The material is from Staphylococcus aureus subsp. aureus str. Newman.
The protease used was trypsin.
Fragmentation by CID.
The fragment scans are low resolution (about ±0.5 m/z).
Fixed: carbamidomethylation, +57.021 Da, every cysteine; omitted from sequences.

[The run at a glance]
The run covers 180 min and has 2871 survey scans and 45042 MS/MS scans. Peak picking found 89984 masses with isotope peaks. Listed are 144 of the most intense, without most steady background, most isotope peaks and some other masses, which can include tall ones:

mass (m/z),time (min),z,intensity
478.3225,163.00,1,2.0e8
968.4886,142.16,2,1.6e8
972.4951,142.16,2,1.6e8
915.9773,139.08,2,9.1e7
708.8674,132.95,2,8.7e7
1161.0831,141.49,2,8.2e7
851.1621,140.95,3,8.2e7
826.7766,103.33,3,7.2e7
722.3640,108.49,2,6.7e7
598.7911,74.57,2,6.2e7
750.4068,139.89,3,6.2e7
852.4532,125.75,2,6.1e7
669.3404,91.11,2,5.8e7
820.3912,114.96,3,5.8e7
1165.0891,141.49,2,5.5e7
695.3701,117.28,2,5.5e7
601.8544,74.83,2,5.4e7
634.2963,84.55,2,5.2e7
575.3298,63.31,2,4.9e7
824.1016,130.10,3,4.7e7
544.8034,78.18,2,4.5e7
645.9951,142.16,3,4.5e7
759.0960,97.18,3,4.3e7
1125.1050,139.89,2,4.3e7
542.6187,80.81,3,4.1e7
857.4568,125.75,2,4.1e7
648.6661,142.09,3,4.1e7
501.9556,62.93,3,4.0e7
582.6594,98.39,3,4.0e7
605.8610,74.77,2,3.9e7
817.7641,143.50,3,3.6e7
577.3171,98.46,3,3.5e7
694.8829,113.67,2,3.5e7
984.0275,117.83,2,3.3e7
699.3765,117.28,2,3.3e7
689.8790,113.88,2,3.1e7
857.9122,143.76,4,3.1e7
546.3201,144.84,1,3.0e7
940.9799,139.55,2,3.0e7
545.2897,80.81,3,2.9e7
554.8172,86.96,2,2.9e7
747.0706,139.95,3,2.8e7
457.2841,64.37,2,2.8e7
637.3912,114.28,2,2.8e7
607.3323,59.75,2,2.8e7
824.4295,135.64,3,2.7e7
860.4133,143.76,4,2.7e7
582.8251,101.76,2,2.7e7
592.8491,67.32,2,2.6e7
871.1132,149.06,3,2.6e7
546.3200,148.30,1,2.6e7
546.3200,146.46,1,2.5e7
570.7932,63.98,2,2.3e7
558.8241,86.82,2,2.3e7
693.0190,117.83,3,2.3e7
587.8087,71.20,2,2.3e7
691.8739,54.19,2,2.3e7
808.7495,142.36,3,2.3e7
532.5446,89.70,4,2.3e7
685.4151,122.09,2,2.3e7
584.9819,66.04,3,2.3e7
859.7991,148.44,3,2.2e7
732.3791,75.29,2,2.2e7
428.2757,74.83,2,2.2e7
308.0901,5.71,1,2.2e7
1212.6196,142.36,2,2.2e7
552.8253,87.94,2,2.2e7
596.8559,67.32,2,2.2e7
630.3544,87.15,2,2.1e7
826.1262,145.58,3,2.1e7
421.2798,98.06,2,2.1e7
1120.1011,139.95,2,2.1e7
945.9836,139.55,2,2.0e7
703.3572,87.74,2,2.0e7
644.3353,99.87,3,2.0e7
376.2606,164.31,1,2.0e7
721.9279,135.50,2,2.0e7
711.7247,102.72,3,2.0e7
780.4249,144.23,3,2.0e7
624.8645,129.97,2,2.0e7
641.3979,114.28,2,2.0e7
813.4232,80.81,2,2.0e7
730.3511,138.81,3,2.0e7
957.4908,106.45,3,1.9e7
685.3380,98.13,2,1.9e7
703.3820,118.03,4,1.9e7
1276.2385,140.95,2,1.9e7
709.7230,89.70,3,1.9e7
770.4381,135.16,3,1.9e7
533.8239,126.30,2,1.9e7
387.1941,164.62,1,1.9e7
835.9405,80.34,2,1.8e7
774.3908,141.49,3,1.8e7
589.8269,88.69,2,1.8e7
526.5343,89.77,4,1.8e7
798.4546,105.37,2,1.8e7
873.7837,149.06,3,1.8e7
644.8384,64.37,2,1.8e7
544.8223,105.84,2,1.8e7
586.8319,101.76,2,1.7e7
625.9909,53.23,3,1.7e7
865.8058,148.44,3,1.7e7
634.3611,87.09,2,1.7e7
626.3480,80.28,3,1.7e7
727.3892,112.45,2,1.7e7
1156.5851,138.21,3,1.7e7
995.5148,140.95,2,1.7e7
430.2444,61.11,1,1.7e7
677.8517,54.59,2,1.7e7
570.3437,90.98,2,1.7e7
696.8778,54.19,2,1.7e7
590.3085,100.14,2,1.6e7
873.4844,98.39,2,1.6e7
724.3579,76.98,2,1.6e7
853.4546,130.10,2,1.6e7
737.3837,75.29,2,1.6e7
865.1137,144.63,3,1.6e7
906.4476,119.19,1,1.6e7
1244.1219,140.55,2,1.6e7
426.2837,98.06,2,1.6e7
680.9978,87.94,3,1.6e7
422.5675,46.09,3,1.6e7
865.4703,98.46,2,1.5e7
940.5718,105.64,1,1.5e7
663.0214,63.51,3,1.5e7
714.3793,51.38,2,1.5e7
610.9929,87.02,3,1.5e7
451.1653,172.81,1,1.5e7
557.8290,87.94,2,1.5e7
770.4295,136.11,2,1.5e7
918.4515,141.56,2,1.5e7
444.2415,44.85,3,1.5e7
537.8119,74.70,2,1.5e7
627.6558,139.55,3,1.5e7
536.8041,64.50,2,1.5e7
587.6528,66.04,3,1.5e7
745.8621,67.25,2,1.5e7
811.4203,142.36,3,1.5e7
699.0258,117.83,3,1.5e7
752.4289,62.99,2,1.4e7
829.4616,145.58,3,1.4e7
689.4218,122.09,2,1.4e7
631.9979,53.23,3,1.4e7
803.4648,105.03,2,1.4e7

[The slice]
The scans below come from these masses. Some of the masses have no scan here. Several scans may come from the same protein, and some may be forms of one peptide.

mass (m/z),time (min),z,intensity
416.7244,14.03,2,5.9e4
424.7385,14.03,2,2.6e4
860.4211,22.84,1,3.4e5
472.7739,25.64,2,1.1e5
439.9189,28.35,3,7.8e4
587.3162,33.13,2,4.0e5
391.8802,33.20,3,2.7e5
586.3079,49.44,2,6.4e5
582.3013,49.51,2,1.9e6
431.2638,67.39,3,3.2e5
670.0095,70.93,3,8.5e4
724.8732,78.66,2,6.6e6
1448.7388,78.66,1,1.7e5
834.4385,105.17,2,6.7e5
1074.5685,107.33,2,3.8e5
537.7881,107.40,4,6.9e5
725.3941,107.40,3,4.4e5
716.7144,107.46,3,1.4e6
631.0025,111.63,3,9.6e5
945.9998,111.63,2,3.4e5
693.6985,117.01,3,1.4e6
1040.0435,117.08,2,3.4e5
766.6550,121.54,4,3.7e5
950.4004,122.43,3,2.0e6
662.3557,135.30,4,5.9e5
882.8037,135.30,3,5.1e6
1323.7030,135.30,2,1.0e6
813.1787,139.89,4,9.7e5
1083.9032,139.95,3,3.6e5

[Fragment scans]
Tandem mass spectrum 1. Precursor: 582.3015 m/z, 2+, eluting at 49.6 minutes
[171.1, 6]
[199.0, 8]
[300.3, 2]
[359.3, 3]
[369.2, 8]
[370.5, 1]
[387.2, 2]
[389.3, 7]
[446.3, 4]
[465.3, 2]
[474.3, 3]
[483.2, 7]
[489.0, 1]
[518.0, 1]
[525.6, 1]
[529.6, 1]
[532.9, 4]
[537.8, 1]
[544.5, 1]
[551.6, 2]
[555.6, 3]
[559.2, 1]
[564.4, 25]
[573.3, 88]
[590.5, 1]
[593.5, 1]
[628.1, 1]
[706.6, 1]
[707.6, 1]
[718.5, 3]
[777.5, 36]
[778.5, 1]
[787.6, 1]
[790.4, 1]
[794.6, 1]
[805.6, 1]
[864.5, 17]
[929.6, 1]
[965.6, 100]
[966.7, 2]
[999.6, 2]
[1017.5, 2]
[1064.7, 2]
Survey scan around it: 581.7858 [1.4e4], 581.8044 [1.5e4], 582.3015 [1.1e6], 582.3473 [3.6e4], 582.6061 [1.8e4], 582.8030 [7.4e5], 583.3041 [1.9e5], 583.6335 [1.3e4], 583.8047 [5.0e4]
Assignment: VVTSPSFSPDK
Estimated probability: 99%
Source protein: Fructose-bisphosphate aldolase class 1 (fda, A6QK93)
Peak annotations: y(3) 359.3 | y(4) 446.3 | y(7) 777.5 | y(7)^2 389.3 | y(8) 864.5 | y(9) 965.6 | y(10)^2 532.9 | b(3) 300.3 | b(4) 387.2 | b(7) 718.5 | b(10) 1017.5 | y(9)-H2O^2 474.3 | b(4)-H2O 369.2 | b(10)-H2O 999.6 | a(2) 171.1 | p-H2O^2 573.3 | y(7) M+1 778.5 | y(9) M+1 966.7

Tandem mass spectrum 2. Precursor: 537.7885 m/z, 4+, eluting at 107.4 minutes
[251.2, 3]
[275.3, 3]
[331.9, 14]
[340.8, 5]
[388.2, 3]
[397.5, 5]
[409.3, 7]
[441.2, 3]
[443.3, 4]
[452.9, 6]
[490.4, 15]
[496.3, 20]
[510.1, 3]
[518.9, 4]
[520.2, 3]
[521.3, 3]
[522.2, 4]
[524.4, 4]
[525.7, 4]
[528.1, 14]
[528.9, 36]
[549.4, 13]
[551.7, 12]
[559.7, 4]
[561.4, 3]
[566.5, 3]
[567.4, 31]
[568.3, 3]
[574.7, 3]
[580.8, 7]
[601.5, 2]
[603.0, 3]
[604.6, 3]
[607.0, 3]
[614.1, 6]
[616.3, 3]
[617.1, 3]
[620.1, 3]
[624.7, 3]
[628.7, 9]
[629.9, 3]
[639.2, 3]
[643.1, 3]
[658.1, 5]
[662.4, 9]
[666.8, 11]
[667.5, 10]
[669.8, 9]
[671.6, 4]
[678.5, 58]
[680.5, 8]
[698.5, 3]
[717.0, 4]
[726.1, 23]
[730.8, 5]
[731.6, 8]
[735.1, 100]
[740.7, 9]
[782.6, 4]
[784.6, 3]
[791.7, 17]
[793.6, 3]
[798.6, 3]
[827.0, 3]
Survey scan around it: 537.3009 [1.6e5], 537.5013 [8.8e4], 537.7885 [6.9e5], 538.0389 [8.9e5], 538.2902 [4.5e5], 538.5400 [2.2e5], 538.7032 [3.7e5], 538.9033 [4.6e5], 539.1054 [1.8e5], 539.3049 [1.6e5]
Assignment: EKANELLKDNAELIASFSR
Estimated probability: 99%
Source protein: Fructose-bisphosphate aldolase class 1 (fda, A6QK93)
Peak annotations: y(3) 409.3 | y(4) 496.3 | y(5) 567.4 | y(6) 680.5 | y(7) 793.6 | b(4) 443.3 | b(7) 798.6 | b(12)^2 678.5 | b(13)^2 735.1 | b(13)^3 490.4 | b(14)^2 791.7 | b(14)^3 528.1 | b(15)^3 551.7 | y(5)-H2O 549.4 | y(6)-H2O 662.4 | b(13)-H2O^2 726.1 | y(5) M+1 568.3

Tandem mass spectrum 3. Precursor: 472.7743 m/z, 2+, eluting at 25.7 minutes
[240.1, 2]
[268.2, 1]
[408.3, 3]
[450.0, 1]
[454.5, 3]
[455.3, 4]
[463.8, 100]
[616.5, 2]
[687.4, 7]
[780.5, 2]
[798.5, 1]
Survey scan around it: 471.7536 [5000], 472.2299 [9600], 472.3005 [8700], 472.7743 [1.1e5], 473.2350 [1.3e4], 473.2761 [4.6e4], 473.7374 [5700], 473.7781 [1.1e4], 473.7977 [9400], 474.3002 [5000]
Assignment: EKANELLK
Estimated probability: 99%
Source protein: Fructose-bisphosphate aldolase class 1 (fda, A6QK93)
Peak annotations: y(6) 687.4 | y(7)^2 408.3 | b(7)-H2O 780.5 | p-H2O^2 463.8

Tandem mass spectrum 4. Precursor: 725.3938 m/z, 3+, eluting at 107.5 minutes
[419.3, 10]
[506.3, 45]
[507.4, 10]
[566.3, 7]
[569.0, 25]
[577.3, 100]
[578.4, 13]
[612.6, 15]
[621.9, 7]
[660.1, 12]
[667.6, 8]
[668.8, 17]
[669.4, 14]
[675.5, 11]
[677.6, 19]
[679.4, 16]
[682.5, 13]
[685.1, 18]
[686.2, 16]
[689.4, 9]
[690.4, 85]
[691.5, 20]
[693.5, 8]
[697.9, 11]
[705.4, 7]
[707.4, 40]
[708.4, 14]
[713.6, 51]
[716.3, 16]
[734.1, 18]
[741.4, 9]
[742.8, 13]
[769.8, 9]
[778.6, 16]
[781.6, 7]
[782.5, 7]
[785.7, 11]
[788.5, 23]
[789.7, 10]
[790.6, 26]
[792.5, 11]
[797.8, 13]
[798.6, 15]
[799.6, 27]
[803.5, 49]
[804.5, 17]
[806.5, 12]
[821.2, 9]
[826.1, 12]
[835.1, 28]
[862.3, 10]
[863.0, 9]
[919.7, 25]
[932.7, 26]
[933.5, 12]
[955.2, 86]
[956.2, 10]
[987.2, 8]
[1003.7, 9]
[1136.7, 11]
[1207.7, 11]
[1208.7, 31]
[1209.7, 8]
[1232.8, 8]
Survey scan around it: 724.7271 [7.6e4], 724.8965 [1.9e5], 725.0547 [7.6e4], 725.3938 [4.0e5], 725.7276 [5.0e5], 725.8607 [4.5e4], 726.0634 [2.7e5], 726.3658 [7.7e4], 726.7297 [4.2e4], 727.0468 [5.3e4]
Assignment: EK(+8)ANELLK(+8)DNAELIASFSR(+10)
Estimated probability: 99%
Source protein: Fructose-bisphosphate aldolase class 1 (fda, A6QK93)
Peak annotations: y(3) 419.3 | y(4) 506.3 | y(5) 577.3 | y(6) 690.4 | y(7) 803.5 | y(8) 932.7 | y(9) 1003.7 | y(11) 1232.8 | y(12)^2 685.1 | y(13)^2 741.4 | y(16)^2 919.7 | y(17)^2 955.2 | b(6) 693.5 | b(7) 806.5 | b(11)^2 621.9 | b(14)^2 799.6 | b(15)^2 835.1 | b(7)-H2O 788.5 | b(13)-H2O^2 734.1 | b(14)-H2O^2 790.6 | b(15)-H2O^2 826.1 | y(4) M+1 507.4 | y(5) M+1 578.4 | y(6) M+1 691.5 | b(7)-H2O M+1 789.7 | y(7) M+1 804.5 | y(8) M+1 933.5

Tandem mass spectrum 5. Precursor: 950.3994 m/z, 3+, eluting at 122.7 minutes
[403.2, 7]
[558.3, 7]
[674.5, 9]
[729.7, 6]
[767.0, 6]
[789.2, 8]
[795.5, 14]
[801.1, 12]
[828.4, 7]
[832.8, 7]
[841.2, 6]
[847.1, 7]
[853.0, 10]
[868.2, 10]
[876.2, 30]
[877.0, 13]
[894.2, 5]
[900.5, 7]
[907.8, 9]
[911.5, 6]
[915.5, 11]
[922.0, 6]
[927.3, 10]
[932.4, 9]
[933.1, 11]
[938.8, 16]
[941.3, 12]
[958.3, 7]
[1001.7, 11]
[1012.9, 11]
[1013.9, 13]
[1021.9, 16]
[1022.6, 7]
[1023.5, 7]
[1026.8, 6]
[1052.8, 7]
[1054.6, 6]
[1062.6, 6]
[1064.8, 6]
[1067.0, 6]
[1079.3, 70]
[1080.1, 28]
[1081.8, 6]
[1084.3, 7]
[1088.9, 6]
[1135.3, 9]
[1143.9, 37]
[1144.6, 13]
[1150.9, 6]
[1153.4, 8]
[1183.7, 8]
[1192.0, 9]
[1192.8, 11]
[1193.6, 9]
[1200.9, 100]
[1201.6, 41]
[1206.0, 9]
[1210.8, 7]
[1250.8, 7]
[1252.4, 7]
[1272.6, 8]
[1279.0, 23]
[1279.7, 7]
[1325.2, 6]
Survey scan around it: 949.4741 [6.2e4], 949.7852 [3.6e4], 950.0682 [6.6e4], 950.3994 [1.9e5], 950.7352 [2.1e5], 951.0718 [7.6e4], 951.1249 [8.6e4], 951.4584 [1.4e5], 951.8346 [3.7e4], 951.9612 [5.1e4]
Assignment: EYGVDEDQYSNEDEMFQLVHDMR
Estimated probability: 85%
Close rivals: another sequence or form - 15%
Source protein: Fructose-bisphosphate aldolase class 1 (fda, A6QK93) (or a close relative)
Peak annotations: y(4) 558.3 | y(14)^2 876.2 | y(16)^2 1021.9 | y(17)^2 1079.3 | y(18)^2 1143.9 | y(19)^2 1200.9 | y(19)^3 801.1 | y(20)^2 1250.8 | y(21)^2 1279.0 | b(21)^2 1272.6 | y(3)-H2O 403.2 | y(19)-H2O^2 1192.0 | b(20)-H2O^2 1206.0

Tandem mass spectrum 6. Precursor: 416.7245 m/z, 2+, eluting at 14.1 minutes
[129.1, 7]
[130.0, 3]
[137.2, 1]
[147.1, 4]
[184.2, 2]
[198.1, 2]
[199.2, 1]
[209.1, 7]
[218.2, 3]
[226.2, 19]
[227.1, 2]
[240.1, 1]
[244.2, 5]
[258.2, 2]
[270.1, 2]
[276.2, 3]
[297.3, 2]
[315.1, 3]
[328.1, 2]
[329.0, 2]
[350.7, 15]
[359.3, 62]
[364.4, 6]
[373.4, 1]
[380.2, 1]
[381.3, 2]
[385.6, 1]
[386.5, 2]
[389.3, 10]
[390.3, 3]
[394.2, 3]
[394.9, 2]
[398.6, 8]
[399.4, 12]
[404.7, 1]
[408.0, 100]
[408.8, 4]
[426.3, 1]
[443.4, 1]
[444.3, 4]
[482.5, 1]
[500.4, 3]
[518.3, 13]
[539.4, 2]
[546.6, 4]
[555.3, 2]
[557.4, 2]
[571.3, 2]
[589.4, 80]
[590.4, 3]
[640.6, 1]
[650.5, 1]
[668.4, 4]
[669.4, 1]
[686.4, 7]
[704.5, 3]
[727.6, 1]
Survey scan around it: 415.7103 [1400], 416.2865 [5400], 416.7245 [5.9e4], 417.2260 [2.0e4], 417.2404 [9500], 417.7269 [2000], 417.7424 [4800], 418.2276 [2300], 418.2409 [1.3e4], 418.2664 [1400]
Assignment: DKAEIEK
Estimated probability: 99%
Source protein: Fructose-bisphosphate aldolase class 1 (fda, A6QK93)
Peak annotations: y(1) 147.1 | y(2) 276.2 | y(3) 389.3 | y(4) 518.3 | y(5) 589.4 | y(6)^2 359.3 | b(2) 244.2 | b(3) 315.1 | b(4) 444.3 | b(5) 557.4 | b(6) 686.4 | y(1)-H2O 129.1 | y(2)-H2O 258.2 | y(5)-H2O 571.3 | b(2)-H2O 226.2 | b(6)-H2O 668.4 | p-H2O^2 408.0 | y(3) M+1 390.3 | y(5) M+1 590.4

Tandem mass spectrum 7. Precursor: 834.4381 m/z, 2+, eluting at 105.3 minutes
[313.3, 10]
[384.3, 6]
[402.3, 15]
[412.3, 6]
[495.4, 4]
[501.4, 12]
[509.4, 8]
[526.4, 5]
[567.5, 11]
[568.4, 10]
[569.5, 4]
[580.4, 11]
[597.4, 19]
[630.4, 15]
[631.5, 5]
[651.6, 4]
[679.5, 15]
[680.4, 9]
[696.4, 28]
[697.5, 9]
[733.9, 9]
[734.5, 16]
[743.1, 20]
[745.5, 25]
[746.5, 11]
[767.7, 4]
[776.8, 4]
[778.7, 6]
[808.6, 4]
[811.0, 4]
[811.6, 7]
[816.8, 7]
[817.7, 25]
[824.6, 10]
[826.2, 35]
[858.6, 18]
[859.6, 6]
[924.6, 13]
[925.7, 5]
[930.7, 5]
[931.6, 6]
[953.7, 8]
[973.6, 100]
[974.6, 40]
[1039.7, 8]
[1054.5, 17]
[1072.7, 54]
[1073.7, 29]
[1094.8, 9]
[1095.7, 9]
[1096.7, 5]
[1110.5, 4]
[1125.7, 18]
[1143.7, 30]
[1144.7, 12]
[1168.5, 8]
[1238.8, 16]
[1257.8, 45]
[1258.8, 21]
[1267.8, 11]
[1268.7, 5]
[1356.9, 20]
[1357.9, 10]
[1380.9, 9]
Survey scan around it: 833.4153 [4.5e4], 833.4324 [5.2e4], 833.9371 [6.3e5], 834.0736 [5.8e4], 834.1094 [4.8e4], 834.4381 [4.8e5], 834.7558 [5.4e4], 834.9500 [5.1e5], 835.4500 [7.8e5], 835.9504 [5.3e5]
Assignment: unknown

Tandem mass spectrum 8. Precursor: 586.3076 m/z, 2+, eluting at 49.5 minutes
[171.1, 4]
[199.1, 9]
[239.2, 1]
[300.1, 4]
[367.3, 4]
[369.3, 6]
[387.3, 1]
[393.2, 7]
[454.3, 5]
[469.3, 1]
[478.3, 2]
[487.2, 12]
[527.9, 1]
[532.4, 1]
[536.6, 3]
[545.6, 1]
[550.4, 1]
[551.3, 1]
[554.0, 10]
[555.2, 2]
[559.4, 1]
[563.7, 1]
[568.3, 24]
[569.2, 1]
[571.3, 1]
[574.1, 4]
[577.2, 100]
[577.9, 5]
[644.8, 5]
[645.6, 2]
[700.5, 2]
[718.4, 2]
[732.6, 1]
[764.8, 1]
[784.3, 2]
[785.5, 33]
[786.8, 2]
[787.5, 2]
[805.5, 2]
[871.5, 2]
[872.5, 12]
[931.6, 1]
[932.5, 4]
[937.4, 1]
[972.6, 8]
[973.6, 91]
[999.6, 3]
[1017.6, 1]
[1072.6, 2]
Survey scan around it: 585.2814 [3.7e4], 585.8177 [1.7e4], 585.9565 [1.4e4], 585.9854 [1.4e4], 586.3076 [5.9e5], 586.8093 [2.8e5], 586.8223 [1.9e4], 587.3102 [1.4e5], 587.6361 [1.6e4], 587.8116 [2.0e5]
Against scan 1, the neutral mass is about 8.01 Da heavier. Recurring here: scan 1's b(3) and b(7). Shifted by that mass, divided by the ion's charge: that scan's y(3) to 367.3, y(4) to 454.3, y(7) to 785.5, y(7)^2 to 393.2, y(8) to 872.5.
Assignment: VVTSPSFSPDK(+8)
Estimated probability: 99%
Source protein: Fructose-bisphosphate aldolase class 1 (fda, A6QK93)
Peak annotations: y(3) 367.3 | y(4) 454.3 | y(7) 785.5 | y(7)^2 393.2 | y(8) 872.5 | y(9) 973.6 | y(9)^2 487.2 | b(2) 199.1 | b(3) 300.1 | b(7) 718.4 | b(8) 805.5 | y(9)-H2O^2 478.3 | b(4)-H2O 369.3 | b(8)-H2O 787.5 | b(10)-H2O 999.6 | a(2) 171.1 | p-H2O^2 577.2

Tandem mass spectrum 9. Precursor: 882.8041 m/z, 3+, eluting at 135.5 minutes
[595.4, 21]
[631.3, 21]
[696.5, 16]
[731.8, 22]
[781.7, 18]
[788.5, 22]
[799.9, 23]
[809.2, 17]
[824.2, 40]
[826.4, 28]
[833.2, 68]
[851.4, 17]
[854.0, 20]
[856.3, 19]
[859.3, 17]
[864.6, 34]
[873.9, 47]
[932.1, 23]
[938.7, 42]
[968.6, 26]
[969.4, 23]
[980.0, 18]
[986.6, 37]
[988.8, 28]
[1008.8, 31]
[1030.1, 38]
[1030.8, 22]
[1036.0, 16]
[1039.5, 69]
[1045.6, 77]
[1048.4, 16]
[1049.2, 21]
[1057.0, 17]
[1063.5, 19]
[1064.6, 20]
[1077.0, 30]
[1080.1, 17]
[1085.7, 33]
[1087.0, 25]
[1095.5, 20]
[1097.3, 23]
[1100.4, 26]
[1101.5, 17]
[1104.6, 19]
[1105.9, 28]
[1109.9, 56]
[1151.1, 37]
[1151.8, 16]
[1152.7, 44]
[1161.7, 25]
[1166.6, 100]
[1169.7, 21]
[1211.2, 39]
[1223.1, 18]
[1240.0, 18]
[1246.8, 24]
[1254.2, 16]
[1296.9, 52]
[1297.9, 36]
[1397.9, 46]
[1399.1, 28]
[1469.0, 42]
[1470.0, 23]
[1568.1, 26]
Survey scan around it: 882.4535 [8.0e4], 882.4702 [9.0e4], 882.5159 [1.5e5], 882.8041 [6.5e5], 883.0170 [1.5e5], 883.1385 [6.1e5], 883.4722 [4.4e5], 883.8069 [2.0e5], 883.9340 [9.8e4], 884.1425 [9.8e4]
Assignment: SNILELNEQGIK(+8)DVVEQQFEVAK(+8)
Estimated probability: 99%
Source protein: Fructose-bisphosphate aldolase class 1 (fda, A6QK93)
Peak annotations: y(8) 986.6 | y(9) 1085.7 | y(16)^2 932.1 | y(18)^2 1045.6 | y(19)^2 1109.9 | y(20)^2 1166.6 | y(22)^3 854.0 | b(13)^2 731.8 | b(14)^2 781.7 | b(19)^2 1097.3 | b(20)^2 1161.7 | b(21)^2 1211.2 | b(22)^2 1246.8 | y(8)-H2O 968.6 | b(20)-H2O^2 1152.7

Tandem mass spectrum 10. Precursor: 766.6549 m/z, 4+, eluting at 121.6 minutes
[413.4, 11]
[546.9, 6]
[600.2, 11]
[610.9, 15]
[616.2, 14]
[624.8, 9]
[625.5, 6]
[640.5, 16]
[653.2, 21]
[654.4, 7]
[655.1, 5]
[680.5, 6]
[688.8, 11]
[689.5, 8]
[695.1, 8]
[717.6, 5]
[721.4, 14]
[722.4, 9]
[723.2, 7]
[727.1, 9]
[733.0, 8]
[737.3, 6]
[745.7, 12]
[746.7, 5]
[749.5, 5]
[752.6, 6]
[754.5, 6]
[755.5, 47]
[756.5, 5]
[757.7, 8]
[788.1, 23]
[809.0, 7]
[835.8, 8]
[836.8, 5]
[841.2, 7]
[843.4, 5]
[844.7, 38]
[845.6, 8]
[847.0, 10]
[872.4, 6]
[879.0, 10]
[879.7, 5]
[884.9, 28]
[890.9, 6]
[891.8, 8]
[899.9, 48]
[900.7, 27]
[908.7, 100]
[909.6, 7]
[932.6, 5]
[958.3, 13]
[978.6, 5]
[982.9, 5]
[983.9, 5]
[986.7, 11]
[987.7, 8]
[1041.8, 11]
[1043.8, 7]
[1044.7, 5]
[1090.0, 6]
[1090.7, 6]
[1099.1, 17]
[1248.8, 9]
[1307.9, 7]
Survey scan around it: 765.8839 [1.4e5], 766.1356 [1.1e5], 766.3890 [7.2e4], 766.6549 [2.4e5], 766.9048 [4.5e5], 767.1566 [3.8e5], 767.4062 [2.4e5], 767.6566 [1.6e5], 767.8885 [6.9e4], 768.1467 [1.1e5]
Assignment: VDK(+8)GLAEEQNGVQLMK(+8)PIDNLDNLLDR(+10)
Estimated probability: 99%
Source protein: Fructose-bisphosphate aldolase class 1 (fda, A6QK93)
Peak annotations: y(3) 413.4 | y(5) 640.5 | y(6) 755.5 | y(11) 1307.9 | y(13)^2 788.1 | y(14)^2 844.7 | y(15)^2 908.7 | y(16)^2 958.3 | y(17)^2 986.7 | y(18)^2 1043.8 | b(7) 721.4 | b(9) 978.6 | b(10)^2 546.9 | b(12) 1248.8 | b(12)^2 624.8 | b(14)^2 745.7 | b(16)^2 879.0 | b(19)^2 1041.8 | b(19)^3 695.1 | b(23)^3 847.0 | b(24)^3 884.9 | y(6) M+1 756.5

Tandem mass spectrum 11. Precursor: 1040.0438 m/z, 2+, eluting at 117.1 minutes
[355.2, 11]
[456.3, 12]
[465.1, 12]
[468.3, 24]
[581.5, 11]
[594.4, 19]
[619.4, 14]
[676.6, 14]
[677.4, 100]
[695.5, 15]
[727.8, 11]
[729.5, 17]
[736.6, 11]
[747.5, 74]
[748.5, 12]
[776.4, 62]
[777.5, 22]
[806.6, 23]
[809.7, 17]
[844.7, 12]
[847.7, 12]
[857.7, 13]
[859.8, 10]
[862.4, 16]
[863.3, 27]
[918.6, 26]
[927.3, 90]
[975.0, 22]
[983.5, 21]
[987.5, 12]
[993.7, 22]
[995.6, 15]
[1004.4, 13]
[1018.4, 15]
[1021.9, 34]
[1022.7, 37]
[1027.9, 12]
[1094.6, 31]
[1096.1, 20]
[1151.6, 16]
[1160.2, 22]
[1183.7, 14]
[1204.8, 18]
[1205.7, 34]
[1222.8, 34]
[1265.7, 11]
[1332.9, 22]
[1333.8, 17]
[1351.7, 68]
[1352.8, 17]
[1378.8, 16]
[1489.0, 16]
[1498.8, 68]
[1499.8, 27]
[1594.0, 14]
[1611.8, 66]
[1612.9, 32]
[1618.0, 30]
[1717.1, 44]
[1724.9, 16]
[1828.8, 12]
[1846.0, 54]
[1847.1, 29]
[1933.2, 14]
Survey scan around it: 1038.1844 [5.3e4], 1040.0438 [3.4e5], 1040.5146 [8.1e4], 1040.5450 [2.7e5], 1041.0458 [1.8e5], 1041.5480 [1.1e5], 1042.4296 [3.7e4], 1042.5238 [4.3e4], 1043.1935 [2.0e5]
Assignment: ILGAILFEQTMDREVESK
Estimated probability: 99%
Source protein: Fructose-bisphosphate aldolase class 1 (fda, A6QK93)
Peak annotations: y(6) 747.5 | y(7) 862.4 | y(8) 993.7 | y(9) 1094.6 | y(10) 1222.8 | y(11) 1351.7 | y(11)^2 676.6 | y(12) 1498.8 | y(13) 1611.8 | y(13)^2 806.6 | y(14) 1724.9 | y(14)^2 863.3 | y(16)^2 927.3 | y(17)^2 983.5 | b(4) 355.2 | b(5) 468.3 | b(6) 581.5 | b(8) 857.7 | b(12) 1332.9 | b(13) 1489.0 | b(14) 1618.0 | b(14)^2 809.7 | b(15) 1717.1 | b(16) 1846.0 | b(17) 1933.2 | y(6)-H2O 729.5 | y(10)-NH3 1205.7 | y(13)-H2O 1594.0 | y(6) M+1 748.5 | b(12) M+1 1333.8 | y(11) M+1 1352.8 | y(12) M+1 1499.8 | y(13) M+1 1612.9 | b(16) M+1 1847.1

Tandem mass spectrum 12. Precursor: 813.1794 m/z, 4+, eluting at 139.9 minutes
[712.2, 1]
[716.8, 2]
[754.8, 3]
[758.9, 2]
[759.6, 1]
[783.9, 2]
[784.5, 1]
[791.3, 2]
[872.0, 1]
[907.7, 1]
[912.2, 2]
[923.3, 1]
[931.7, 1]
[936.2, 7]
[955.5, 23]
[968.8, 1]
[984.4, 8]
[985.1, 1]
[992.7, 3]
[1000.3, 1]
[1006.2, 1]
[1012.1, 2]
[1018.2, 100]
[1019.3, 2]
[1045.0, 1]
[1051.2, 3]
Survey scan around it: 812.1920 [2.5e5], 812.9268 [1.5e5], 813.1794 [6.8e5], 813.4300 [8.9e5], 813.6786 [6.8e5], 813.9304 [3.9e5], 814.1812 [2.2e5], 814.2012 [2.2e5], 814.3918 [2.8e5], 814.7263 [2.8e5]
Assignment: VVTSPSFSPDK(+8)ILGAILFEQTMDR(+10)EVESK(+8)
Estimated probability: 90%
Source protein: Fructose-bisphosphate aldolase class 1 (fda, A6QK93)
Peak annotations: y(16)^2 936.2 | y(17)^2 992.7 | y(25)^3 955.5 | y(26)^3 984.4 | y(27)^3 1018.2 | y(28)^3 1051.2 | b(15)^2 754.8

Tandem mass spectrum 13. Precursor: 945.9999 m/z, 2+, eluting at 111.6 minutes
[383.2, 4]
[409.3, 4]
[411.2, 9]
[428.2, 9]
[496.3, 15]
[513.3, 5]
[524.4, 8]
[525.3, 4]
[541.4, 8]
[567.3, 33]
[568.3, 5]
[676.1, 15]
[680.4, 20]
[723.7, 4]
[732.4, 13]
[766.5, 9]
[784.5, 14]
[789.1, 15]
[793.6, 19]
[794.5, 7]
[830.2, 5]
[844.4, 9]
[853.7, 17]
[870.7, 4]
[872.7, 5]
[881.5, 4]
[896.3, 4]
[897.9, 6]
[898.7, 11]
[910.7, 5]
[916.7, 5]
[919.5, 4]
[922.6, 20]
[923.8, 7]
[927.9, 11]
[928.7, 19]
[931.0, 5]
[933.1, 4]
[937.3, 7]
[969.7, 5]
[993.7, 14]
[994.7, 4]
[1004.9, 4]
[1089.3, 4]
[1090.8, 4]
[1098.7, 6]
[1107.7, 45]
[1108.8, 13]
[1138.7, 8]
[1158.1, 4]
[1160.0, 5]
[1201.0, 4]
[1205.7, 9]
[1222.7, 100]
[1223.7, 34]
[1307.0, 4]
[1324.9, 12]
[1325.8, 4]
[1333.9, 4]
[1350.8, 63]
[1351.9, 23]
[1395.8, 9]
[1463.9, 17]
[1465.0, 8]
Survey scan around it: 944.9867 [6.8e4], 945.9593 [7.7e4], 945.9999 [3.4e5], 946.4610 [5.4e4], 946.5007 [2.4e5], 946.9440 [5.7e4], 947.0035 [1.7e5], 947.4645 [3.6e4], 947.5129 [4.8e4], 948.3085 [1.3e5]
Compared with scan 2, this peptide measures about 257.14 Da lighter. The peaks in common include that scan's y(3), y(4), y(5), y(6) and y(7). Moved by the same mass: scan 2's b(7) to 541.4 (b(5) here).
Assignment: ANELLKDNAELIASFSR
Estimated probability: 99%
Source protein: Fructose-bisphosphate aldolase class 1 (fda, A6QK93)
Peak annotations: y(3) 409.3 | y(4) 496.3 | y(5) 567.3 | y(6) 680.4 | y(7) 793.6 | y(8) 922.6 | y(9) 993.7 | y(10) 1107.7 | y(11) 1222.7 | y(12) 1350.8 | y(12)^2 676.1 | y(13) 1463.9 | y(13)^2 732.4 | y(14)^2 789.1 | y(15)^2 853.7 | y(16)^2 910.7 | b(4) 428.2 | b(5) 541.4 | b(7) 784.5 | b(9) 969.7 | b(10) 1098.7 | b(12) 1324.9 | b(13) 1395.8 | y(11)-NH3 1205.7 | b(4)-NH3 411.2 | b(5)-NH3 524.4 | b(7)-H2O 766.5 | b(8)-NH3 881.5 | y(5) M+1 568.3 | y(7) M+1 794.5 | y(8) M+1 923.8 | y(9) M+1 994.7 | y(10) M+1 1108.8 | y(11) M+1 1223.7 | b(12) M+1 1325.8 | y(12) M+1 1351.9

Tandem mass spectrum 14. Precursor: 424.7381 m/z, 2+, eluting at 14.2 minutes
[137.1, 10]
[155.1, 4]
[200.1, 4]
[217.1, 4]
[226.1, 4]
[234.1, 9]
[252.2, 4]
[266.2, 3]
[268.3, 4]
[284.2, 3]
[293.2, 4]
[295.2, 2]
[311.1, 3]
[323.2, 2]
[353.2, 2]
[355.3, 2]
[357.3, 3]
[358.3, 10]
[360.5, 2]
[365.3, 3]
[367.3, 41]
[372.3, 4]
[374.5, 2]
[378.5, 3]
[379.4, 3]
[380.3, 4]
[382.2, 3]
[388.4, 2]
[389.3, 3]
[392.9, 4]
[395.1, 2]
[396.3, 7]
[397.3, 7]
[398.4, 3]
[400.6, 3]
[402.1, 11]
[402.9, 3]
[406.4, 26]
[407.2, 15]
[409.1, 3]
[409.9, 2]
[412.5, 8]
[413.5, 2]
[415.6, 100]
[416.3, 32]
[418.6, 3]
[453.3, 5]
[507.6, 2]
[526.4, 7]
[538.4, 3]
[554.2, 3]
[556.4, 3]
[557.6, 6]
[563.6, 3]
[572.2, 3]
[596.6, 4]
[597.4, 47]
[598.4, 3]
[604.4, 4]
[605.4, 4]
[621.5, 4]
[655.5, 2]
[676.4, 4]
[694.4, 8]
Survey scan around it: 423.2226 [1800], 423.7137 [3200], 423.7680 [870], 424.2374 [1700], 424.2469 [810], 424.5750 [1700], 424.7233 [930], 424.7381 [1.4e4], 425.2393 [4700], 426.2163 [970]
Assignment: DK(+8)AEIEK(+8)
Estimated probability: 99%
Source protein: Fructose-bisphosphate aldolase class 1 (fda, A6QK93)
Peak annotations: y(1) 155.1 | y(2) 284.2 | y(3) 397.3 | y(4) 526.4 | y(5) 597.4 | y(6)^2 367.3 | b(2) 252.2 | b(3) 323.2 | b(6) 694.4 | y(1)-H2O 137.1 | y(2)-H2O 266.2 | y(6)-H2O^2 358.3 | b(2)-H2O 234.1 | b(6)-H2O 676.4 | p-H2O^2 415.6 | y(5) M+1 598.4

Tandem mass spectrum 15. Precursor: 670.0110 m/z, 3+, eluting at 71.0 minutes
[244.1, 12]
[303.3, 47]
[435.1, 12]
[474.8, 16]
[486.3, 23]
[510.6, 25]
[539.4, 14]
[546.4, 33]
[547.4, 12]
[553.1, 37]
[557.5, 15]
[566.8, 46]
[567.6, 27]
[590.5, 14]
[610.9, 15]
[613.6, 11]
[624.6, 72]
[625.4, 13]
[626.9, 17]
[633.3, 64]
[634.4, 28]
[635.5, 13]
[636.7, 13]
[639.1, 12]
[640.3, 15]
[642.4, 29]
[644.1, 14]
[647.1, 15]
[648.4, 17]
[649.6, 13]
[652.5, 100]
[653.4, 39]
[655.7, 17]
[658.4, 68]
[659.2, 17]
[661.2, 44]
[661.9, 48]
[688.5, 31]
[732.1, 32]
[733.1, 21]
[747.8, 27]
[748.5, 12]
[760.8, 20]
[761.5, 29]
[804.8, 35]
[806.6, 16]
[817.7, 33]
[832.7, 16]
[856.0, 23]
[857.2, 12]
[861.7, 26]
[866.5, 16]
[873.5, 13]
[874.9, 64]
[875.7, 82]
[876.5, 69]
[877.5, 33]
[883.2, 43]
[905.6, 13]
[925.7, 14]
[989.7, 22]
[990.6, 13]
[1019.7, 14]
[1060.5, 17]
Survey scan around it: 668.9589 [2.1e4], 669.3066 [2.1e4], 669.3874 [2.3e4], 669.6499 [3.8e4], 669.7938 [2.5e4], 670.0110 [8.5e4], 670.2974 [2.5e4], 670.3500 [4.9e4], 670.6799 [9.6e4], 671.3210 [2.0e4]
Assignment: MKN(deam)GKGFIAALDQSGGSTPK
Estimated probability: 85%
Close rivals: another sequence or form - 15%
Source protein: Fructose-bisphosphate aldolase class 1 (fda, A6QK93)
Peak annotations: y(2) 244.1 | y(6) 546.4 | y(7) 633.3 | y(8) 761.5 | y(9) 876.5 | y(10) 989.7 | y(11) 1060.5 | y(17)^2 817.7 | y(18)^2 874.9 | b(9)^2 474.8 | b(10) 1019.7 | b(10)^2 510.6 | b(12)^2 624.6 | b(13)^2 688.5 | b(14)^2 732.1 | b(15)^2 760.8 | b(17)^2 832.7 | b(18)^2 883.2 | b(11)^2 or y(12)^2 566.8 | y(6) M+1 547.4 | y(7) M+1 634.4 | y(10) M+1 990.6

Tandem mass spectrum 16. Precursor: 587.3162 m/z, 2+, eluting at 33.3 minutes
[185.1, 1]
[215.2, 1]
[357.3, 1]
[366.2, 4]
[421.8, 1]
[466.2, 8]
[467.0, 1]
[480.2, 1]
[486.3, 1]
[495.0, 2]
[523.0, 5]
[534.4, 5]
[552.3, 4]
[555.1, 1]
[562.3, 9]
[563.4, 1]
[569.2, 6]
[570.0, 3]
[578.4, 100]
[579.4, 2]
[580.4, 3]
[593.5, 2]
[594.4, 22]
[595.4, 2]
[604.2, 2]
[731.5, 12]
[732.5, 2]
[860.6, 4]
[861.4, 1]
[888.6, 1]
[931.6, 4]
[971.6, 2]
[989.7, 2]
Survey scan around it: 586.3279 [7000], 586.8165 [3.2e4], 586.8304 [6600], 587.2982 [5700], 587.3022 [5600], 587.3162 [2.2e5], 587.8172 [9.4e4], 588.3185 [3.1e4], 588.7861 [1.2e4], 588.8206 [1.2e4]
Assignment: ELAEHPNVVR(+10)
Estimated probability: 99%
Source protein: Fructose-bisphosphate aldolase class 1 (fda, A6QK93)
Peak annotations: y(5) 594.4 | y(6) 731.5 | y(7) 860.6 | y(8) 931.6 | y(8)^2 466.2 | y(9)^2 523.0 | b(5) 580.4 | b(9) 989.7 | b(5)-H2O 562.3 | b(9)-H2O 971.6 | a(5) 552.3 | p-H2O^2 578.4 | y(5) M+1 595.4 | y(6) M+1 732.5 | y(7) M+1 861.4

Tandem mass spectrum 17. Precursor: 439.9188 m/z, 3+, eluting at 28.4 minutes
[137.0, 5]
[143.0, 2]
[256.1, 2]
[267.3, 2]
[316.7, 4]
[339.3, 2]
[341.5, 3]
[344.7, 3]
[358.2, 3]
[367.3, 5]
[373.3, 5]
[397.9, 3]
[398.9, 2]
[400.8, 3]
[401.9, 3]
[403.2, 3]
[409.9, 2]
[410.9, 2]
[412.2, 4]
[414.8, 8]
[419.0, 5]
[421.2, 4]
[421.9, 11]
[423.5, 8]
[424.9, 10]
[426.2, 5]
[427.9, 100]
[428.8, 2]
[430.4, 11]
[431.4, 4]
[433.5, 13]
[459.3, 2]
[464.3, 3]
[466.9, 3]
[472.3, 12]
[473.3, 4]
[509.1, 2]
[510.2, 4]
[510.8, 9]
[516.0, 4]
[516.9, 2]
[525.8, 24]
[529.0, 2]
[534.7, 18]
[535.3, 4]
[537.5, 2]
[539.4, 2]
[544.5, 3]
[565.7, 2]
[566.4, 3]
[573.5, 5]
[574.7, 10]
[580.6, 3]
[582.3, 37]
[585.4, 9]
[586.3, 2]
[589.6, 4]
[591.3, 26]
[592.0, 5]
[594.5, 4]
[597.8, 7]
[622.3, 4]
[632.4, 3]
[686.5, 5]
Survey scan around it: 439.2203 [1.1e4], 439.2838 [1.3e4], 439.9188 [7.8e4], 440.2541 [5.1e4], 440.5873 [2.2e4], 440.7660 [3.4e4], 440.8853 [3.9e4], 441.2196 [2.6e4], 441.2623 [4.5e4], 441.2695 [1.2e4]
Assignment: K(+8)LSTGHTLVMGR(+10)
Estimated probability: 99%
Source protein: Dihydrofolate reductase (folA, P0A017)
Peak annotations: y(3) 373.3 | y(4) 472.3 | y(5) 585.4 | y(6) 686.5 | y(10)^2 534.7 | y(11)^2 591.3 | b(6) 632.4 | b(8)^2 423.5 | y(10)-H2O^2 525.8 | y(11)-H2O^2 582.3 | y(5) M+1 586.3

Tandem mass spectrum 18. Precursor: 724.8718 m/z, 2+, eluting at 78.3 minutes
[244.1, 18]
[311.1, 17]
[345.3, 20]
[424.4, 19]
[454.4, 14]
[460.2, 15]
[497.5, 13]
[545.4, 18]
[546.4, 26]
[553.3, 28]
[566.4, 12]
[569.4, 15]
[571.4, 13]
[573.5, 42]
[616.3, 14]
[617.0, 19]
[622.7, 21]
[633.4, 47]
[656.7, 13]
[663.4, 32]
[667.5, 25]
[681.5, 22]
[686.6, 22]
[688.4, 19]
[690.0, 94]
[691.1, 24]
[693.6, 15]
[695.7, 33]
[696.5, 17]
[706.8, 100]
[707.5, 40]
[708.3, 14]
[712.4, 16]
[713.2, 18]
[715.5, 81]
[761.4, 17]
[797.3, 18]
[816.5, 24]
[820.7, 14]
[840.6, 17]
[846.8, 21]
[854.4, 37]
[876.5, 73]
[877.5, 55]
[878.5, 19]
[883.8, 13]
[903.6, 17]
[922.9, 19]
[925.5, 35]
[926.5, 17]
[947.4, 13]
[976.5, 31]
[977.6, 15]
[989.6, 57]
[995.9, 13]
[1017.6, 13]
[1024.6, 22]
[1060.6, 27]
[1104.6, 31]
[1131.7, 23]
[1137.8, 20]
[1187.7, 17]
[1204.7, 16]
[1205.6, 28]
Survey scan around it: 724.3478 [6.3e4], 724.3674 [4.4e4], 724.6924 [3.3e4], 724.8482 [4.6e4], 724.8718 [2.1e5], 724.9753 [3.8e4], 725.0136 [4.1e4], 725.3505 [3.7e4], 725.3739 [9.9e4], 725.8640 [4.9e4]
Relative to scan 15, the neutral mass is about 559.28 Da lighter. Shared peaks include that scan's y(2), y(6), y(7), y(8), y(9), y(10) and y(11). Moved by the same mass: scan 15's b(10) to 460.2 (b(5) here).
Assignment: GFIAALDQSGGSTPK
Estimated probability: 99%
Source protein: Fructose-bisphosphate aldolase class 1 (fda, A6QK93)
Peak annotations: y(2) 244.1 | y(3) 345.3 | y(6) 546.4 | y(7) 633.4 | y(8) 761.4 | y(9) 876.5 | y(10) 989.6 | y(11) 1060.6 | y(12) 1131.7 | y(12)^2 566.4 | b(5) 460.2 | b(6) 573.5 | b(7) 688.4 | b(8) 816.5 | b(9) 903.6 | b(11) 1017.6 | b(12) 1104.6 | b(13) 1205.6 | b(13)-H2O 1187.7 | a(6) 545.4

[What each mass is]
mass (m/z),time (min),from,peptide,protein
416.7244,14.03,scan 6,DKAEIEK,fda
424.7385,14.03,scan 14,DK(+8)AEIEK(+8),fda
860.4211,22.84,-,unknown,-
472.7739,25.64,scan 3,EKANELLK,fda
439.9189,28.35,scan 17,K(+8)LSTGHTLVMGR(+10),folA
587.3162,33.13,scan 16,ELAEHPNVVR(+10),fda
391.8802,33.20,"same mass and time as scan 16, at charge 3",ELAEHPNVVR(+10),fda
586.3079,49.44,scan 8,VVTSPSFSPDK(+8),fda
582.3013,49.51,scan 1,VVTSPSFSPDK,fda
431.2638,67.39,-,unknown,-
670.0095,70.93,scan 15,MKN(deam)GKGFIAALDQSGGSTPK,fda
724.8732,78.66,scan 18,GFIAALDQSGGSTPK,fda
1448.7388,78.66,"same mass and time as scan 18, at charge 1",GFIAALDQSGGSTPK,fda
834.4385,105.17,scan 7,unknown,-
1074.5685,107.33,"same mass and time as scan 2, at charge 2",EKANELLKDNAELIASFSR,fda
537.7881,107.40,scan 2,EKANELLKDNAELIASFSR,fda
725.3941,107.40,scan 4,EK(+8)ANELLK(+8)DNAELIASFSR(+10),fda
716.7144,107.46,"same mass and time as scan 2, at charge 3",EKANELLKDNAELIASFSR,fda
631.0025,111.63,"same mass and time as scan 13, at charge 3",ANELLKDNAELIASFSR,fda
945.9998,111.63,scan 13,ANELLKDNAELIASFSR,fda
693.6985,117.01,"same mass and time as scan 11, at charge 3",ILGAILFEQTMDREVESK,fda
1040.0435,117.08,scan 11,ILGAILFEQTMDREVESK,fda
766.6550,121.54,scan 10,VDK(+8)GLAEEQNGVQLMK(+8)PIDNLDNLLDR(+10),fda
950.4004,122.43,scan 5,EYGVDEDQYSNEDEMFQLVHDMR,fda (or a close relative)
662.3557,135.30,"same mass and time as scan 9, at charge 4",SNILELNEQGIK(+8)DVVEQQFEVAK(+8),fda
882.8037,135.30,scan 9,SNILELNEQGIK(+8)DVVEQQFEVAK(+8),fda
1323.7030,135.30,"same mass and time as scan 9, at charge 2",SNILELNEQGIK(+8)DVVEQQFEVAK(+8),fda
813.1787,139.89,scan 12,VVTSPSFSPDK(+8)ILGAILFEQTMDR(+10)EVESK(+8),fda
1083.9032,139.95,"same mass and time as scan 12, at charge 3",VVTSPSFSPDK(+8)ILGAILFEQTMDR(+10)EVESK(+8),fda

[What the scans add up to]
- Scans 1, 2, 3, 4, 5, 6, 8, 9, 10, 11, 12, 13, 14, 15, 16 and 18: 13 peptides of Fructose-bisphosphate aldolase class 1 (fda, A6QK93). These scans cover residues 9-28, 32-54, 57-85, 102-128, 141-163, 184-190, 224-233 and 244-262 of its 296 residues. 1 of the peptides could also come from a close relative.